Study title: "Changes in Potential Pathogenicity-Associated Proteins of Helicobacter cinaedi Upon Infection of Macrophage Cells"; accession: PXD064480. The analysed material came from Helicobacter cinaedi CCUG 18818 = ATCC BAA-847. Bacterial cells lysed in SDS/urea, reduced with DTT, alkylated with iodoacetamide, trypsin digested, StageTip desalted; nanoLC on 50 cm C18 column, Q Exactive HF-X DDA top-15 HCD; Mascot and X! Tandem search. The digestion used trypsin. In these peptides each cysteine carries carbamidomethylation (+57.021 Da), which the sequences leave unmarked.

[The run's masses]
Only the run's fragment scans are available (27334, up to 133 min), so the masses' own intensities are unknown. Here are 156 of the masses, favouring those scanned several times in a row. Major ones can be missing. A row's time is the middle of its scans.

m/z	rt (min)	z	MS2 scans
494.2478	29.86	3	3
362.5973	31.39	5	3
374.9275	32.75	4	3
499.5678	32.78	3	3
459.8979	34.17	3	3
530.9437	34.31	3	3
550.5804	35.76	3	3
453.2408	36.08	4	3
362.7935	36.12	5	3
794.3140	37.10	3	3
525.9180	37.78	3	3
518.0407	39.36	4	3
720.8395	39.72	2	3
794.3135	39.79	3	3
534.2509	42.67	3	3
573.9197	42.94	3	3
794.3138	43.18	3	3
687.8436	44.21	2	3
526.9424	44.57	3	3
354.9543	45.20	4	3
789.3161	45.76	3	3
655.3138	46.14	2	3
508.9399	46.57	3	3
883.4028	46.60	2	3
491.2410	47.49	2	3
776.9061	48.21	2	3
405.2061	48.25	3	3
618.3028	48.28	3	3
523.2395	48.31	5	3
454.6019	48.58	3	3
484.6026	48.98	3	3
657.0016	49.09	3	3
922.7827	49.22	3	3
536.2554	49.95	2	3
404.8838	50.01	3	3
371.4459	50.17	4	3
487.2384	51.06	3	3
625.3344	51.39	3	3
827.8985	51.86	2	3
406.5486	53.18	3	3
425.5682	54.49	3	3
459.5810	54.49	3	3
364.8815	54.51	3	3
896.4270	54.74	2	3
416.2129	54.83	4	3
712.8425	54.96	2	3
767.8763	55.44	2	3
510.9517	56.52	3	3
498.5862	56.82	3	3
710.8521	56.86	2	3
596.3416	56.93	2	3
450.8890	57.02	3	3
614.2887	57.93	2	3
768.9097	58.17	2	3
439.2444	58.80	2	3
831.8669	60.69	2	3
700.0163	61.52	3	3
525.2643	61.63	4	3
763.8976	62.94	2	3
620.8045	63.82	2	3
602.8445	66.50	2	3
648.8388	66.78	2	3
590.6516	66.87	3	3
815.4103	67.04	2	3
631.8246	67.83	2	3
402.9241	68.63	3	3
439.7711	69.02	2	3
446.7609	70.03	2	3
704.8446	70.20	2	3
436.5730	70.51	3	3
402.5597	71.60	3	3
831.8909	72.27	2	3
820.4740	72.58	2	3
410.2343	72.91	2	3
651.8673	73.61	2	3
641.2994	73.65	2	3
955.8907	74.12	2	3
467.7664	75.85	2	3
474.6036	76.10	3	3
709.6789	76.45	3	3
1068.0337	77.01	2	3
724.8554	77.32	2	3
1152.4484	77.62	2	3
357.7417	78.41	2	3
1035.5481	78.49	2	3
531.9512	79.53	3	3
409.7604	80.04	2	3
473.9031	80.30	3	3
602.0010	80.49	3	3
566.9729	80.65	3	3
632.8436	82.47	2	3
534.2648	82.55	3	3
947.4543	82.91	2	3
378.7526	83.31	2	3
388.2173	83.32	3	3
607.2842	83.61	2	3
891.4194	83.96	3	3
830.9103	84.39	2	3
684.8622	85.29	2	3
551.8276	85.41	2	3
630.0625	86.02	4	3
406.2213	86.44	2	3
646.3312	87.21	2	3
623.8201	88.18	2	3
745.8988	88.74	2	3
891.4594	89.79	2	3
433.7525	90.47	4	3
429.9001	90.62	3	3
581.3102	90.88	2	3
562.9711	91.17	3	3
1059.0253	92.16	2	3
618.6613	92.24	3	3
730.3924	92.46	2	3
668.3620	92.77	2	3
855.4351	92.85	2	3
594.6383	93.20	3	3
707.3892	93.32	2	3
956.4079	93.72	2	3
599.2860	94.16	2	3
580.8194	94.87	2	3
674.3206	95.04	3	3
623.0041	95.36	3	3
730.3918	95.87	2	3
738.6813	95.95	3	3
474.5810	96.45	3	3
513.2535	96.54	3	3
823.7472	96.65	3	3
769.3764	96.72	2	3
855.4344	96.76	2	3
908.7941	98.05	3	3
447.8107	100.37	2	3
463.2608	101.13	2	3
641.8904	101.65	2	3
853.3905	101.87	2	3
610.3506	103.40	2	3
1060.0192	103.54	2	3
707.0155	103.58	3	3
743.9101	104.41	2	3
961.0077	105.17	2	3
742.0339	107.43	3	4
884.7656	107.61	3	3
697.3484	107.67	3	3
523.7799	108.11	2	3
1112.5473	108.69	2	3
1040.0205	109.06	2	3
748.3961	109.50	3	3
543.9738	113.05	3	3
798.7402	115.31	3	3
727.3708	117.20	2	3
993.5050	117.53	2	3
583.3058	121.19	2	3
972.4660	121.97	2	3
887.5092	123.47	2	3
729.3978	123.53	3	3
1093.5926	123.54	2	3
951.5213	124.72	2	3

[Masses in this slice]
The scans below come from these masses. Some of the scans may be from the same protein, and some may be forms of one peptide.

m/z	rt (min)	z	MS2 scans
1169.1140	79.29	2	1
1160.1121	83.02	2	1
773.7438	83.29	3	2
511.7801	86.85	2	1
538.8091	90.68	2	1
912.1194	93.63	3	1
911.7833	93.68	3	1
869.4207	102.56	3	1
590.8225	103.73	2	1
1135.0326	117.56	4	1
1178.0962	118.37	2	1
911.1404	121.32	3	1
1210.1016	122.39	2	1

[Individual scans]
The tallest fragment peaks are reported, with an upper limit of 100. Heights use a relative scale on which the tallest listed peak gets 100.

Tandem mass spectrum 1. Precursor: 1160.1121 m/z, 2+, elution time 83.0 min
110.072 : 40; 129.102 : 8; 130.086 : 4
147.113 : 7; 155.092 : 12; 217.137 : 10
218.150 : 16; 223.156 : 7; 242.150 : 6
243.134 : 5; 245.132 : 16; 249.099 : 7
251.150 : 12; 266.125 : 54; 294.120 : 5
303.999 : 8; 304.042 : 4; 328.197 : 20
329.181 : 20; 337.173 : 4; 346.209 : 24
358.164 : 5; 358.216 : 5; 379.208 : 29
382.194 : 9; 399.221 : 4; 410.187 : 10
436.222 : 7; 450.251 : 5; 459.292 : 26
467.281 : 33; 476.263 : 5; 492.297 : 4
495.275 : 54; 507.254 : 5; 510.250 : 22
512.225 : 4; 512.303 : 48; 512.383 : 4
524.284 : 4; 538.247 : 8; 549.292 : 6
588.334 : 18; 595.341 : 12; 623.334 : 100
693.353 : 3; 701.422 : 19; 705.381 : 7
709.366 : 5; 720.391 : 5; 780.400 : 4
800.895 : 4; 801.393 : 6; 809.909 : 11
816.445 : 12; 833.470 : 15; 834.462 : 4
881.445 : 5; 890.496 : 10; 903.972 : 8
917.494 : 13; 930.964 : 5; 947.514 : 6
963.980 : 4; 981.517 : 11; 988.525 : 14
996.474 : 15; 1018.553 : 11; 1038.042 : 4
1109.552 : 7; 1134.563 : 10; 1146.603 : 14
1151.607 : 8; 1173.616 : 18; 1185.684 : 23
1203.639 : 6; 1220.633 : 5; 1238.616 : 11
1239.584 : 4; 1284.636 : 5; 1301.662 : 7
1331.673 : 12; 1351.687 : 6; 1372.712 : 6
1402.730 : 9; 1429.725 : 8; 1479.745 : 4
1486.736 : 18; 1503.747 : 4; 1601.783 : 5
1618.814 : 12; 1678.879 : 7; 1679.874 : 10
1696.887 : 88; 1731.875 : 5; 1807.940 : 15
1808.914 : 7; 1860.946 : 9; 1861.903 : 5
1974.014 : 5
Call: IMIHQPLGGAQGQATDIEIQAK
ID confidence: very strong
Also possible: -
From: ATP-dependent Clp protease proteolytic subunit (clpP, A0AAI8MLU8)
Peaks accounted for:
623.334  b5
1696.887  y17
495.275  b4
266.125  int. HQ
110.072  Imm-H
467.281  a4
379.208  int. IHQ
459.292  y4
346.209  y3
510.250  int. MIHQ
329.181  y3-NH3
328.197  y3-H2O
701.422  y6
1173.616  y11
1486.736  y15
588.334  y5
245.132  b2
218.150  y2
1807.940  y18-NH3
833.470  b7
988.525  y9
1146.603  b11
917.494  y8
1618.814  b16
251.150  int. IH
816.445  y7
1331.673  b13
595.341  a5
1018.553  b10
809.909  b16^2
981.517  y19^2
890.496  b8
217.137  a2
1679.874  y17-NH3
1860.946  b18
1402.730  b14
1429.725  y14
903.972  y18-H2O^2
129.102  y1-H2O
1151.607  prec-NH3^2
1678.879  y17-H2O
223.156  int. IH-CO
1301.662  y12
147.113  y1
1372.712  y13
242.150  int. IQ
947.514  b9
801.393  b16-NH3^2
1203.639  b12
1284.636  y12-NH3
1601.783  b16-NH3
476.263  int. IHQP
358.216  b3
720.391  b6
1731.875  b17
243.134  int. IE
1974.014  b19
358.164  int. DIE
930.964  b18^2
1503.747  b15
524.284  int. PLGGAQ
130.086  y1-NH3
1038.042  y20^2
800.895  b16-H2O^2
693.353  b14-NH3^2

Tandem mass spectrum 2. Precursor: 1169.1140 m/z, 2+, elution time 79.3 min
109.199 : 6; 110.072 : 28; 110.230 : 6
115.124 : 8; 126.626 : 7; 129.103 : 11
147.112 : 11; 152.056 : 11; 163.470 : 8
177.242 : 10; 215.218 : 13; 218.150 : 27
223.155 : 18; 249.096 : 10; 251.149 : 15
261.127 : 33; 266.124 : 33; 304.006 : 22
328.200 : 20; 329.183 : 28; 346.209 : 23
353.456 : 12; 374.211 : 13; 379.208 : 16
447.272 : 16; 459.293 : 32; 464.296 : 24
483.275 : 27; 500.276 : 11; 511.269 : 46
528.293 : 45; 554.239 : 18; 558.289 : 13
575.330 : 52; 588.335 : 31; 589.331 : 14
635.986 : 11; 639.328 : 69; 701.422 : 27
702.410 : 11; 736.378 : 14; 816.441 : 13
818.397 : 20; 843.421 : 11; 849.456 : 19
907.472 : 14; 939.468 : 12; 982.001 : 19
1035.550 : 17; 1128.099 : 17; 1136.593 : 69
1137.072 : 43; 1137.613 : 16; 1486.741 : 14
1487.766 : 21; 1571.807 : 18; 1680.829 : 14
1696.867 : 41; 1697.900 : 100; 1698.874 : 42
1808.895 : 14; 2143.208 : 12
Call: IM[+15.9949]IHQPLGGAQGQATDIEIQAK as its M+2 isotope
ID confidence: very strong
Also possible: -
From: ATP-dependent Clp protease proteolytic subunit (clpP, A0AAI8MLU8)
Peaks accounted for:
639.328  b5
575.330  b5-CH4SO
511.269  b4
1696.867  y17
261.127  b2
459.293  y4
588.335  y5
329.183  y3-NH3
110.072  Imm-H
218.150  y2
701.422  y6
483.275  a4
346.209  y3
328.200  y3-H2O
849.456  b7
379.208  int. IHQ
447.272  b4-CH4SO
1486.741  y15
736.378  b6
816.441  y7
374.211  b3
129.103  y1-H2O
147.112  y1

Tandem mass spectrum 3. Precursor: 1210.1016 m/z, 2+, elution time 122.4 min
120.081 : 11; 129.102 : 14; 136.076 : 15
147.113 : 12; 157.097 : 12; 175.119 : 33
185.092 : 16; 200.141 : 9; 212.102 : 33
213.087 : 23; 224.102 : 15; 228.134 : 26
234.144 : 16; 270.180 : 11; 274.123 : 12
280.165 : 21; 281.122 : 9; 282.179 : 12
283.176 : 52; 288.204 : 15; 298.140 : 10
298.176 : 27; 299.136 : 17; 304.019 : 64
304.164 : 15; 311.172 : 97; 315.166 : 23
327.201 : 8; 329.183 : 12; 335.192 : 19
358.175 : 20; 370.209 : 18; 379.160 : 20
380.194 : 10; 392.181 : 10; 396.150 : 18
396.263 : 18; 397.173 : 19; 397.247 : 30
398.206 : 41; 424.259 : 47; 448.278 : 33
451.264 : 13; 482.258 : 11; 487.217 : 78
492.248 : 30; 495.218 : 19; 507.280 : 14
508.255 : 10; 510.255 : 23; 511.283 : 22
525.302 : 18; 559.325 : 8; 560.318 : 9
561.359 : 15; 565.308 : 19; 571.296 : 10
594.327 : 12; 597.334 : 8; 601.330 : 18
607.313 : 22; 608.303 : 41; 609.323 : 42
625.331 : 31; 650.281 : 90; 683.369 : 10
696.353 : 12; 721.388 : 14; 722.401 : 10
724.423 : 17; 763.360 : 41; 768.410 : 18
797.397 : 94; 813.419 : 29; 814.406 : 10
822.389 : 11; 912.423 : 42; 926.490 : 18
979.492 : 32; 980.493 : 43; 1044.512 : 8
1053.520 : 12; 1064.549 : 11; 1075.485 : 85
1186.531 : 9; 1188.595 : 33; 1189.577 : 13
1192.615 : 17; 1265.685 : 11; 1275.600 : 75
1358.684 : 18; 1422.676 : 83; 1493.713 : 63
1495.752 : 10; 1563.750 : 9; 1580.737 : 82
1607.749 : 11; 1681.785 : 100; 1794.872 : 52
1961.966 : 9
Call: INSPGGVITSAFSIYDTMNYIR
ID confidence: very strong
Also possible: -
From: ATP-dependent Clp protease proteolytic subunit (clpP, A0AAI8MLU8)
Peaks accounted for:
1681.785  y14
311.172  int. PGGV
797.397  y6
1075.485  y8
1422.676  y11
1580.737  y13
1275.600  y10
1493.713  y12
1794.872  y15
424.259  int. PGGVI
980.493  b11-NH3
912.423  y7
608.303  b7-NH3
175.119  y1
212.102  int. PGG
625.331  b7
228.134  b2
315.166  b3
607.313  b7-H2O
565.308  y4
926.490  b10
525.302  int. PGGVIT
299.136  int. NSP
185.092  int. SP
288.204  y2
136.076  Imm-Y
129.102  int. GV-CO
721.388  b8-NH3
451.264  y3
696.353  y5
157.097  int. GV
120.081  Imm-F
270.180  int. GVI
298.140  b3-NH3
392.181  int. IYD
508.255  b6-H2O
281.122  int. NSP-H2O
200.141  a2
327.201  int. GGVI
1044.512  y19-NH3^2
597.334  a7

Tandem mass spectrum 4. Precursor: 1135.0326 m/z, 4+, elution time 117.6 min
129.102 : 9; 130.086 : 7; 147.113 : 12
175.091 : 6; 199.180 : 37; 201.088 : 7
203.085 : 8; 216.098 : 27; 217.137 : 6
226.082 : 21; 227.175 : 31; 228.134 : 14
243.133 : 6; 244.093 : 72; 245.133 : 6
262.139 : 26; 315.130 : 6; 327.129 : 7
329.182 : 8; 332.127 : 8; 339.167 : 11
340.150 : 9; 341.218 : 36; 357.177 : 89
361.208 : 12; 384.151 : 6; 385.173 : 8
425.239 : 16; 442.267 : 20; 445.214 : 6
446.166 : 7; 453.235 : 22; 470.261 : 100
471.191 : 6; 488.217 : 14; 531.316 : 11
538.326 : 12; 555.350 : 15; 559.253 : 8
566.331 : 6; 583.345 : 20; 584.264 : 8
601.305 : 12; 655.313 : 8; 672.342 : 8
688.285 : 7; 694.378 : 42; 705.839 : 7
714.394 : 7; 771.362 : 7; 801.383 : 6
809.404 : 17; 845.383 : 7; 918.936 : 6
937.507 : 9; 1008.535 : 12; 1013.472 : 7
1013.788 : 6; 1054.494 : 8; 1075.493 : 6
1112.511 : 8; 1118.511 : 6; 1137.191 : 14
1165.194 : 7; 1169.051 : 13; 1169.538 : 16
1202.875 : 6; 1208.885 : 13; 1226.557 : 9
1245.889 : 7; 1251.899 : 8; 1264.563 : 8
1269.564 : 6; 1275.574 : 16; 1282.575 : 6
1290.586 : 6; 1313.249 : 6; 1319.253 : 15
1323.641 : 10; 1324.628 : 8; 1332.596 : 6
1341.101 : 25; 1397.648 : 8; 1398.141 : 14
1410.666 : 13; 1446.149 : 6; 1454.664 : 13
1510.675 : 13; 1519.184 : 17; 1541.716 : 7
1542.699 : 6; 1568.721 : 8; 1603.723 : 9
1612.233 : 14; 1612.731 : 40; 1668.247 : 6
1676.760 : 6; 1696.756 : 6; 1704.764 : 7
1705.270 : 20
Call: ILNEIMAENTGQSVENITQDTERDFFMSGEEAKDYGLVDK
ID confidence: very strong
Also possible: -
From: ATP-dependent Clp protease proteolytic subunit (clpP, A0AAI8MLU8)
Peaks accounted for:
470.261  b4
357.177  int. LNE
244.093  int. NE
694.378  y6
1612.731  y28^2 13C
199.180  a2
341.218  b3
227.175  b2
216.098  int. NT
262.139  y2
1341.101  y23^2
453.235  b4-NH3
226.082  int. NE-H2O
442.267  a4
1705.270  y30^2 13C
583.345  b5
809.404  y7
1519.184  y26^2
1169.538  b11-NH3
555.350  a5
1612.233  y28^2
1398.141  y24^2 13C
228.134  int. LN
488.217  int. NEIM
1510.675  y26-NH3^2
1410.666  y13
1454.664  y25^2
1169.051  y20^2
1008.535  y9
147.113  y1
361.208  y3
531.316  y5
339.167  int. LNE-H2O
1323.641  y12
937.507  y8
1226.557  y21^2
1603.723  y28-NH3^2
129.102  y1-H2O
1568.721  y27^2
203.085  int. MA
332.127  int. MAE
1397.648  y24^2
329.182  int. NIT
1541.716  y14
705.839  y13^2
130.086  y1-NH3
771.362  y14^2
1704.764  y30^2
714.394  b6
201.088  int. AE
1446.149  y25-NH3^2
315.130  int. AEN
175.091  int. MA-CO
1332.596  y23-NH3^2
445.214  int. EIMA
1118.511  y19^2
245.133  int. IM
1290.586  y22^2
243.133  int. EI
217.137  int. IM-CO

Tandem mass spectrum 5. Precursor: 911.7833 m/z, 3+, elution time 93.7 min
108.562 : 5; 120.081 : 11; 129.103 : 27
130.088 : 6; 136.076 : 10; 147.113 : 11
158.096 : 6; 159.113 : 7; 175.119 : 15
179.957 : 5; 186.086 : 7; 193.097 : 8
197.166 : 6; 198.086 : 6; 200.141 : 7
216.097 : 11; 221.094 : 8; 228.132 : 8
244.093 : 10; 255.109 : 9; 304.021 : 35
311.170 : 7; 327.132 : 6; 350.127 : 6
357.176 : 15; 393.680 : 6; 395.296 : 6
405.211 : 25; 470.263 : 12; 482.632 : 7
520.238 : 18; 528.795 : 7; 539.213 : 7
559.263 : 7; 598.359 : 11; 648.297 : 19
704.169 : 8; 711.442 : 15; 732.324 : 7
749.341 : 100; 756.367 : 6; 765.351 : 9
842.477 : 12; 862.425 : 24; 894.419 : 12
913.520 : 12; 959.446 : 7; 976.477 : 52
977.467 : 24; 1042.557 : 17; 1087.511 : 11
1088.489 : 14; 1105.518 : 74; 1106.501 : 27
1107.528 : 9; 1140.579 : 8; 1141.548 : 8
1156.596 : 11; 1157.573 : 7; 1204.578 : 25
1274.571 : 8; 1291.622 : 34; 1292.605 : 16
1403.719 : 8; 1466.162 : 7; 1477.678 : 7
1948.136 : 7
Call: KILNEIMAENTGQSVENITQDTER
ID confidence: very strong
Also possible: -
From: ATP-dependent Clp protease proteolytic subunit (clpP, A0AAI8MLU8)
Peaks accounted for:
749.341  y6
1105.518  y9
976.477  y8
1291.622  y11
1204.578  y10
405.211  y3
862.425  y7
648.297  y5
520.238  y4
1042.557  b9
357.176  int. LNE
175.119  y1
711.442  b6
1088.489  y9-NH3
470.263  int. ILNE
842.477  b7
913.520  b8
598.359  b5
216.097  int. NT
1156.596  b10
1087.511  y9-H2O
244.093  int. NE
1274.571  y11-NH3
959.446  y8-NH3
732.324  y6-NH3
186.086  int. GQ
756.367  b14-H2O^2

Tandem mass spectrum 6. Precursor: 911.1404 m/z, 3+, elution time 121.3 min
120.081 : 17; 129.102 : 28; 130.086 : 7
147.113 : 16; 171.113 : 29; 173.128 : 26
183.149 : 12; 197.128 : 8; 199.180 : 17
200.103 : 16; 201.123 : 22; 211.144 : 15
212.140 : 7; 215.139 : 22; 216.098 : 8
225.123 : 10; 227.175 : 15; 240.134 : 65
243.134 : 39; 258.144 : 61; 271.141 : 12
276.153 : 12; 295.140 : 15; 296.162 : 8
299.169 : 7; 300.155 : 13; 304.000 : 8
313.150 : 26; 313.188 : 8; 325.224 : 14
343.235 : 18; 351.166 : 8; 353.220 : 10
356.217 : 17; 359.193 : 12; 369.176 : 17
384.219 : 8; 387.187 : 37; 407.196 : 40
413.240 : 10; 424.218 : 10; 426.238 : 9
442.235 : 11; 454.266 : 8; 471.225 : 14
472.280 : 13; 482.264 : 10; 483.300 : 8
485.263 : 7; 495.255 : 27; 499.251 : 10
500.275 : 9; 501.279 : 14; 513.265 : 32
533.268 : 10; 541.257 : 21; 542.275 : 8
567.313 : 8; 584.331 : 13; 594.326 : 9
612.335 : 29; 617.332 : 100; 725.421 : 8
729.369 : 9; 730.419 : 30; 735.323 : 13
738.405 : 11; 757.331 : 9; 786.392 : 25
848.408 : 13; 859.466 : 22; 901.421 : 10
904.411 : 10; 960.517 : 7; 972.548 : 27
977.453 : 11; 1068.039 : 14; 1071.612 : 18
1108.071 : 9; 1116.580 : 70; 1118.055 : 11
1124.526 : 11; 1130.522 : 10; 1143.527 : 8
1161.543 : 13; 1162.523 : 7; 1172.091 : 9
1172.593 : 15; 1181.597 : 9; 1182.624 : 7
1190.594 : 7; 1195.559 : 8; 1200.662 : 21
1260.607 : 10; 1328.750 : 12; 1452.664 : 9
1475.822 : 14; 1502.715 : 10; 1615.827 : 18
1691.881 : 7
Call: IGSLEPSQIDSEFKEVLELPIMEK
ID confidence: very strong
Also possible: -
From: MiaB-like tRNA modifying enzyme (yqeV, A0AAI8MPC3)
Peaks accounted for:
617.332  y5
1116.580  y19^2
240.134  b3-H2O
258.144  b3
407.196  y3
243.134  int. LE
387.187  int. GSLE
730.419  y6
171.113  b2
129.102  y1-H2O
972.548  y8
173.128  int. SL-CO
313.150  int. PSQ
215.139  int. LE-CO
859.466  y7
201.123  int. SL
1200.662  y10
1071.612  y9
120.081  Imm-F
356.217  int. LEL
147.113  y1
211.144  int. LP
1172.593  y20-NH3^2
295.140  int. PSQ-H2O
471.225  int. PIME
1475.822  y12
1068.039  y18^2
472.280  a5
276.153  y2
183.149  int. LP-CO
1328.750  y11
738.405  y12^2
482.264  b5-H2O
353.220  b4-H2O
225.123  int. LE-H2O
500.275  b5
1172.091  y20-H2O^2
426.238  int. PSQI
1108.071  y19-NH3^2
216.098  int. SQ
960.517  y16^2
1691.881  y14
130.086  y1-NH3
1182.624  y10-H2O

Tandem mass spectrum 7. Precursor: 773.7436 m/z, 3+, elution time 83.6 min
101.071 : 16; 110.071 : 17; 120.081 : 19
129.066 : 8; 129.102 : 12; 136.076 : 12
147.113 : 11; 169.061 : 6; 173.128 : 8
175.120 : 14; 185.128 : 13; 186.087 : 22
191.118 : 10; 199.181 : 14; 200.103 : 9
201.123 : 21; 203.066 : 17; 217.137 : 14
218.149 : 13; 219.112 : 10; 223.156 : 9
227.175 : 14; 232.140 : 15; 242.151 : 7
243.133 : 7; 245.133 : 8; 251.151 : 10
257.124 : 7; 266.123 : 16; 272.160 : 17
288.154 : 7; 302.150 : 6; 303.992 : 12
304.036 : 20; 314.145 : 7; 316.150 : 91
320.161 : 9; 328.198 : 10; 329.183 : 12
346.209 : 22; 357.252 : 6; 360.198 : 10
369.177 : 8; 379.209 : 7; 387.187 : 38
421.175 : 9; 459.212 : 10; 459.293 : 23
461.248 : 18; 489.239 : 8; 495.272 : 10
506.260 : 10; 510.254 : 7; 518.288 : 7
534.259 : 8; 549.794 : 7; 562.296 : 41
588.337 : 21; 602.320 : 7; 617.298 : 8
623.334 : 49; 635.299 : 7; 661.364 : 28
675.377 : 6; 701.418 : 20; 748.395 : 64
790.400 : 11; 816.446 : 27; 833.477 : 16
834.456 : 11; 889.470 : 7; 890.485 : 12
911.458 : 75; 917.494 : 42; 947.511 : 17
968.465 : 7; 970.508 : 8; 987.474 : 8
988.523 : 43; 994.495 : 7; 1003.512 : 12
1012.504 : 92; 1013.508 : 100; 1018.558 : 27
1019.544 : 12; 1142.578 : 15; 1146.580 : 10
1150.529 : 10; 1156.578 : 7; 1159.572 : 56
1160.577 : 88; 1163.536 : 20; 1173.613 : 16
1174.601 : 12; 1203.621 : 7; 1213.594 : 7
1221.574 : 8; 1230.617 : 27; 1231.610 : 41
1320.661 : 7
Same neutral mass as scan 1, at another charge. Shared peaks include that scan's y3, y4, y5, y6, y7, y8, y9 and y11.
Call: IMIHQPLGGAQGQATDIEIQAK
ID confidence: very strong
Also possible: -
From: ATP-dependent Clp protease proteolytic subunit (clpP, A0AAI8MLU8)
Peaks accounted for:
623.334  b5
988.523  y9
917.494  y8
816.446  y7
1018.558  b10
459.293  y4
186.087  int. GGA
346.209  y3
201.123  y2-NH3
588.337  y5
701.418  y6
947.511  b9
110.071  Imm-H
833.477  b7
1173.613  y11
101.071  Imm-Q
217.137  a2
218.149  y2
890.485  b8
329.183  y3-NH3
129.102  y1-H2O
147.113  y1
328.198  y3-H2O
495.272  b4
459.212  int. TDIE
970.508  y9-H2O
245.133  b2
314.145  int. QGQ
549.794  y10-H2O^2
1203.621  b12
510.254  int. MIHQ
602.320  b12^2
1156.578  y11-NH3
379.209  int. IHQ
257.124  int. GAQ
Apparently also in the isolation window: SDIAFTYSVTTQGR (2+, m/z 773.38): y1 175.120, b2 203.066, y2 232.140, b3 316.150, y3 360.198, b4 387.187, y4 461.248, b5 534.259, y5 562.296, y6 661.364, y7 748.395, y8 911.458, y9 1012.504, y10 1159.572, y11 1230.617

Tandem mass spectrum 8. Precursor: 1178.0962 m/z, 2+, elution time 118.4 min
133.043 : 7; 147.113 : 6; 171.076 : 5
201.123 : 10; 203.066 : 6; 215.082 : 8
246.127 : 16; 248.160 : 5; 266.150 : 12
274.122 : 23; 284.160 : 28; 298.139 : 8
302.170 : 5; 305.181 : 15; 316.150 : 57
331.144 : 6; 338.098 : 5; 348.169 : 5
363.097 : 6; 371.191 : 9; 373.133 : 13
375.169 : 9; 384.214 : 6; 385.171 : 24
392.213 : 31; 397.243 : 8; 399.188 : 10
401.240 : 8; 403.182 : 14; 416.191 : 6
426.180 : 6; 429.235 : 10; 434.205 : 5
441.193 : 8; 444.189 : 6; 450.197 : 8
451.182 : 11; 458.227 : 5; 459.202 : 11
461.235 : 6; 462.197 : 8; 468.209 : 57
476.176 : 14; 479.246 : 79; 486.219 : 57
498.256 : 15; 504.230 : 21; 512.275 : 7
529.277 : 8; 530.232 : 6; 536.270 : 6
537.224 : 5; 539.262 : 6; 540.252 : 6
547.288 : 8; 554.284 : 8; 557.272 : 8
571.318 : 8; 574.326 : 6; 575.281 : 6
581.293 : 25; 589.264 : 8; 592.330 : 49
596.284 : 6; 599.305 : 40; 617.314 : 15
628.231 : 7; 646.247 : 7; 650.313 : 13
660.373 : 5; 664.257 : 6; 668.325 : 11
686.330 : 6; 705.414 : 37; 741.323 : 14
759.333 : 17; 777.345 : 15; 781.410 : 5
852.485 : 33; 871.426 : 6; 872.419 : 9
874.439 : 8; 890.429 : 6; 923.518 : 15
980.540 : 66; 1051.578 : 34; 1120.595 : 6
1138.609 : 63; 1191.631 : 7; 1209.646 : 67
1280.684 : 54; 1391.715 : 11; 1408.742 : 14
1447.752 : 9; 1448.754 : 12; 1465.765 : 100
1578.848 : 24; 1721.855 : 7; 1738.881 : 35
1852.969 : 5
Call: SDISTICIGQAASAGAFLLSSGTK
ID confidence: very strong
Also possible: -
From: ATP-dependent Clp protease proteolytic subunit (clpP, A0AAI8MLU8)
Peaks accounted for:
1465.765  y16
479.246  y5
1209.646  y13
980.540  y10
1138.609  y12
316.150  b3
486.219  b5-H2O
1280.684  y14
592.330  y6
599.305  b6-H2O
705.414  y7
1738.881  y18
1051.578  y11
852.485  y8
392.213  y4
284.160  int. IST-H2O
1578.848  y17
385.171  b4-H2O
274.122  int. IC
504.230  b5
759.333  b7-H2O
246.127  int. IC-CO
617.314  b6
923.518  y9
305.181  y3
777.345  b7
1408.742  y15
403.182  b4
1448.754  y16-H2O 13C
459.202  int. CIGQ
1391.715  y15-NH3
201.123  int. IS
1447.752  y16-H2O
872.419  b8-H2O
375.169  int. TIC
401.240  int. LLSS
298.139  b3-H2O
133.043  Imm-C(cam)
1721.855  y18-NH3
1191.631  y13-H2O
147.113  y1
890.429  b8
203.066  b2
331.144  int. CIG
461.235  y5-H2O
1120.595  y12-H2O
248.160  y2
781.410  y17-NH3^2
302.170  int. IST

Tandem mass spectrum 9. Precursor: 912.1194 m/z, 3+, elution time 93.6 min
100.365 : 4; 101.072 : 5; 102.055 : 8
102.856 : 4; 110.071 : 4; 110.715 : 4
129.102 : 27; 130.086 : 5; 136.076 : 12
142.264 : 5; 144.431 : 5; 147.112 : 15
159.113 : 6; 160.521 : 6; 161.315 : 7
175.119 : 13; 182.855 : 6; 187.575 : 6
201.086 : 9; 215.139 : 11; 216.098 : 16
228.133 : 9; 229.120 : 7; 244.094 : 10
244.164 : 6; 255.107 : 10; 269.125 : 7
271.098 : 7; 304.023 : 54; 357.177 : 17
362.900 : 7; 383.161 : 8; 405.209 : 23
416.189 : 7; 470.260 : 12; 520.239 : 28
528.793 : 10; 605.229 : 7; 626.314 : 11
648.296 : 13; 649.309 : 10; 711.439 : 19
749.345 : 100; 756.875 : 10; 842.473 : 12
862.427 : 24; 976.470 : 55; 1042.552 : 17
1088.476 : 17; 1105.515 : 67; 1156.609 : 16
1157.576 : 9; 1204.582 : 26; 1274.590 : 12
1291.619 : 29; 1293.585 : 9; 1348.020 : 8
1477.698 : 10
Call: KILNEIMAENTGQSVENITQDTER as its M+1 isotope
ID confidence: very strong
Also possible: -
From: ATP-dependent Clp protease proteolytic subunit (clpP, A0AAI8MLU8)
Peaks accounted for:
749.345  y6
1105.515  y9
976.470  y8
1291.619  y11
520.239  y4
1204.582  y10
862.427  y7
405.209  y3
711.439  b6
357.177  int. LNE
1042.552  b9
1088.476  y9-NH3
216.098  int. NT
1156.609  b10
648.296  y5
175.119  y1
842.473  b7
470.260  int. ILNE
1274.590  y11-NH3
215.139  int. IT
244.094  int. NE
756.875  b14-NH3^2
228.133  int. LN
201.086  int. AE
102.055  Imm-E
229.120  int. VE
101.072  Imm-Q

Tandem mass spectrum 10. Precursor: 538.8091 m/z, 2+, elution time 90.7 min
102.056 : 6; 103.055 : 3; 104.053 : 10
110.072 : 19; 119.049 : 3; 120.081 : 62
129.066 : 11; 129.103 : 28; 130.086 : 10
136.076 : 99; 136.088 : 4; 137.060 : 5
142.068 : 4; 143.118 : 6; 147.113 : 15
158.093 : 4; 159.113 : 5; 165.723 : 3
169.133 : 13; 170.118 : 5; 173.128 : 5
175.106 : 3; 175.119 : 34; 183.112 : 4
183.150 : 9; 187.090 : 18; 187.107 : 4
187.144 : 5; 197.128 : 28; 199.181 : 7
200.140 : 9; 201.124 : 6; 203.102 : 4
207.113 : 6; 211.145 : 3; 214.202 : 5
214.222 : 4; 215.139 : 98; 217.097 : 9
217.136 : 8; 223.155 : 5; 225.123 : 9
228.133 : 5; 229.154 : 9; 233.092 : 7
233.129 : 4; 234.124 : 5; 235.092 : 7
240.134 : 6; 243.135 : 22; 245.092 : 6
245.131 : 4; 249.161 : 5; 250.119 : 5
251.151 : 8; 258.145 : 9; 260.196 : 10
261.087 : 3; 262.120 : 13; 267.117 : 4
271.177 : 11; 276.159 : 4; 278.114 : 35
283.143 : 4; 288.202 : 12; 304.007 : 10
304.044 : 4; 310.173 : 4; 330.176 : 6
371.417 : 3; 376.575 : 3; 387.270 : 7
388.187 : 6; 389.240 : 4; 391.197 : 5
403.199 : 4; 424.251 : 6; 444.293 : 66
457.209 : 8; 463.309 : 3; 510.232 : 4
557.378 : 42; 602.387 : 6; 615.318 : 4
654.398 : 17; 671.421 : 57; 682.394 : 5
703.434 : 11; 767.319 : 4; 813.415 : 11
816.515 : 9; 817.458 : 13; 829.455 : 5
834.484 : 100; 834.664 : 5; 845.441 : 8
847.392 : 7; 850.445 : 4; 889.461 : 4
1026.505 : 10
Call: EIYNLGVLR
ID confidence: very strong
Also possible: -
From: MiaB-like tRNA modifying enzyme (yqeV, A0AAI8MPC3)
Peaks accounted for:
834.484  y7
136.076  Imm-Y
215.139  a2
444.293  y4
671.421  y6
557.378  y5
278.114  int. YN
175.119  y1
243.135  b2
654.398  y6-NH3
817.458  y7-NH3
288.202  y2
271.177  y2-NH3
200.140  int. NL-CO
225.123  b2-H2O
387.270  y3
388.187  b3-H2O
102.056  a1
250.119  int. YN-CO
391.197  int. IYN
228.133  int. NL
158.093  y1-NH3
615.318  b5-H2O

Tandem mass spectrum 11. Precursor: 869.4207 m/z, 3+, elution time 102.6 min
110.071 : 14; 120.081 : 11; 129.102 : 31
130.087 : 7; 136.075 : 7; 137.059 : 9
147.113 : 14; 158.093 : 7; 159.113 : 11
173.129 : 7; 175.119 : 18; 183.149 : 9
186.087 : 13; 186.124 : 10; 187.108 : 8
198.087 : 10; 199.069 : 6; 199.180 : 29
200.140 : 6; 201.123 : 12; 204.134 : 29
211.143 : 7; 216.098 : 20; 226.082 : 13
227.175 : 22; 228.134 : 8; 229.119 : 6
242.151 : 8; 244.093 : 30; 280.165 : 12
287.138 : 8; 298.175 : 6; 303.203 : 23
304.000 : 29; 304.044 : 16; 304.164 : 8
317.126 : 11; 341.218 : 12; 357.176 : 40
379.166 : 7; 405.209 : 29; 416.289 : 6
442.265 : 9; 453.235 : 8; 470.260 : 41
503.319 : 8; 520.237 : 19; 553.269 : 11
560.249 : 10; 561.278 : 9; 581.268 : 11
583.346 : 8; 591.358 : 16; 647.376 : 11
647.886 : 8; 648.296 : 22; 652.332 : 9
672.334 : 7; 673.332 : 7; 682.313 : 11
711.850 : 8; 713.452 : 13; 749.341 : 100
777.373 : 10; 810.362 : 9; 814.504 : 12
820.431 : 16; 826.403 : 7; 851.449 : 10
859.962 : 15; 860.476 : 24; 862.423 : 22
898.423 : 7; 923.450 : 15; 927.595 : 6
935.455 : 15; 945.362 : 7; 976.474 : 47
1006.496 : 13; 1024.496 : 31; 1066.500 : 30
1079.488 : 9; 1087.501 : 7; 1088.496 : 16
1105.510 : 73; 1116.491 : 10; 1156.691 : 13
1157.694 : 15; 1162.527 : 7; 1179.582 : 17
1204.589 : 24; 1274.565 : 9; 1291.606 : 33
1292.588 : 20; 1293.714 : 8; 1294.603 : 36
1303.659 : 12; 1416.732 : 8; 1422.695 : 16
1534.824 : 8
Call: ILNEIMAENTGQSVENITQDTER as its M+1 isotope
ID confidence: very strong
Also possible: -
From: ATP-dependent Clp protease proteolytic subunit (clpP, A0AAI8MLU8)
Peaks accounted for:
749.341  y6
1105.510  y9
976.474  y8
470.260  b4
357.176  int. LNE
1291.606  y11
405.209  y3
199.180  a2
1204.589  y10
648.296  y5
862.423  y7
227.175  b2
520.237  y4
175.119  y1
1088.496  y9-NH3
341.218  b3
442.265  a4
287.138  y2-NH3
453.235  b4-NH3
583.346  b5
304.164  y2
1087.501  y9-H2O
158.093  y1-NH3

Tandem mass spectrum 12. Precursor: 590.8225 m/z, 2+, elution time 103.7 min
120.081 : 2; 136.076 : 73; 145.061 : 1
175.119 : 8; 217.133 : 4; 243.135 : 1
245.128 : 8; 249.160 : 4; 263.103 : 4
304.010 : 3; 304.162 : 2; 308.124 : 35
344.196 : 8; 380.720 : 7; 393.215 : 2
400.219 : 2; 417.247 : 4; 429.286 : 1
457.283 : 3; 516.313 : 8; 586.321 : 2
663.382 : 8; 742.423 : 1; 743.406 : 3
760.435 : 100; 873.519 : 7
Call: SGYIPFVIER
ID confidence: very strong
Also possible: -
From: ATP-dependent Clp protease proteolytic subunit (clpP, A0AAI8MLU8)
Peaks accounted for:
760.435  y6
136.076  Imm-Y
308.124  b3
175.119  y1
344.196  int. PFV
245.128  int. PF
516.313  y4
663.382  y5
873.519  y7
380.720  y6^2
217.133  int. PF-CO
417.247  y3
743.406  y6-NH3
457.283  int. IPFV
120.081  Imm-F
400.219  y3-NH3
304.162  y2
586.321  int. PFVIE
243.135  int. IE
742.423  y6-H2O
145.061  b2

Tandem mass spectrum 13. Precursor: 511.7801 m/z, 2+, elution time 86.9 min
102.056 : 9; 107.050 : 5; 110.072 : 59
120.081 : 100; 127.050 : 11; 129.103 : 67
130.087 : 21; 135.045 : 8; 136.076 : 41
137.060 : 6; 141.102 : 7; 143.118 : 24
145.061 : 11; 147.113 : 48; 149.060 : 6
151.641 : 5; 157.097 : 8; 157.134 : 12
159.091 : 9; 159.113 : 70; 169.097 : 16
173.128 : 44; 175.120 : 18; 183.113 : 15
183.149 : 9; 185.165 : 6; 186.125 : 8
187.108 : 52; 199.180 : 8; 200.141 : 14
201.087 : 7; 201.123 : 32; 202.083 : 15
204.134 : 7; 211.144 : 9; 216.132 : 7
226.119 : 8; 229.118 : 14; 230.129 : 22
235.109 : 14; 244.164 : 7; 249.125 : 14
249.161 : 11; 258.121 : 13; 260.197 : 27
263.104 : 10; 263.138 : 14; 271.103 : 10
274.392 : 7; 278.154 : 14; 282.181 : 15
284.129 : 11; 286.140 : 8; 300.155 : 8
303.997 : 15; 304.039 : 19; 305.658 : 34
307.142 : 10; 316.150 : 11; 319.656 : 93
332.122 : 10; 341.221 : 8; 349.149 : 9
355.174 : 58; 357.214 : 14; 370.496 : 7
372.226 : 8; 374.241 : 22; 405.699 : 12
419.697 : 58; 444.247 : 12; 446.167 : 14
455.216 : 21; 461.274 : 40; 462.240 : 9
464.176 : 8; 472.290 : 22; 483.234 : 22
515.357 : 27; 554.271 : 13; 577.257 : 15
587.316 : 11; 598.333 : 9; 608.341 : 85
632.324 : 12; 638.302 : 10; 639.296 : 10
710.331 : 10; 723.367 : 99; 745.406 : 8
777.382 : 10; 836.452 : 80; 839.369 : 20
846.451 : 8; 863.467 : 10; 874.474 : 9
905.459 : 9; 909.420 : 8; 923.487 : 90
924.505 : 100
Call: VSLDFSNLK
ID confidence: very strong
Also possible: -
From: HrgA protein (HCCG_01701, A0ABN0BBY0)
Peaks accounted for:
120.081  Imm-F
723.367  y6
923.487  y8
608.341  y5
836.452  y7
159.113  a2
129.103  y1-H2O
187.108  b2
147.113  y1
461.274  y4
260.197  y2
374.241  y3
130.087  y1-NH3
169.097  b2-H2O
282.181  b3-H2O
357.214  y3-NH3
444.247  y4-NH3
316.150  int. SLD
349.149  int. FSN
464.176  int. DFSN

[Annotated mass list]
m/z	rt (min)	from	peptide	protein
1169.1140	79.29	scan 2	IM[+15.9949]IHQPLGGAQGQATDIEIQAK as its M+2 isotope	clpP
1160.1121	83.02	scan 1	IMIHQPLGGAQGQATDIEIQAK	clpP
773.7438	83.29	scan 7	IMIHQPLGGAQGQATDIEIQAK	clpP
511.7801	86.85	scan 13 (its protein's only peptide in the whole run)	VSLDFSNLK	HrgA protein (A0ABN0BBY0) (rests on one peptide)
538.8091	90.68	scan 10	EIYNLGVLR	yqeV
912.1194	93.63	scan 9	KILNEIMAENTGQSVENITQDTER as its M+1 isotope	clpP
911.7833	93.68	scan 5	KILNEIMAENTGQSVENITQDTER	clpP
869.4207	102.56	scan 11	ILNEIMAENTGQSVENITQDTER as its M+1 isotope	clpP
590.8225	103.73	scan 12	SGYIPFVIER	clpP
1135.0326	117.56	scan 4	ILNEIMAENTGQSVENITQDTERDFFMSGEEAKDYGLVDK	clpP
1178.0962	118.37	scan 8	SDISTICIGQAASAGAFLLSSGTK	clpP
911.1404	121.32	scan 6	IGSLEPSQIDSEFKEVLELPIMEK	yqeV
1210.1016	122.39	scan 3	INSPGGVITSAFSIYDTMNYIR	clpP

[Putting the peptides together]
- Scans 1, 2, 3, 4, 5, 7, 8, 9, 11 and 12: 7 peptides of ATP-dependent Clp protease proteolytic subunit (clpP, A0AAI8MLU8). These scans cover residues 2-11, 65-110, 121-142 and 149-189 of its 196 residues.
- Scans 6 and 10: 2 peptides of MiaB-like tRNA modifying enzyme (yqeV, A0AAI8MPC3). These scans cover residues 209-217 and 221-244 of its 427 residues.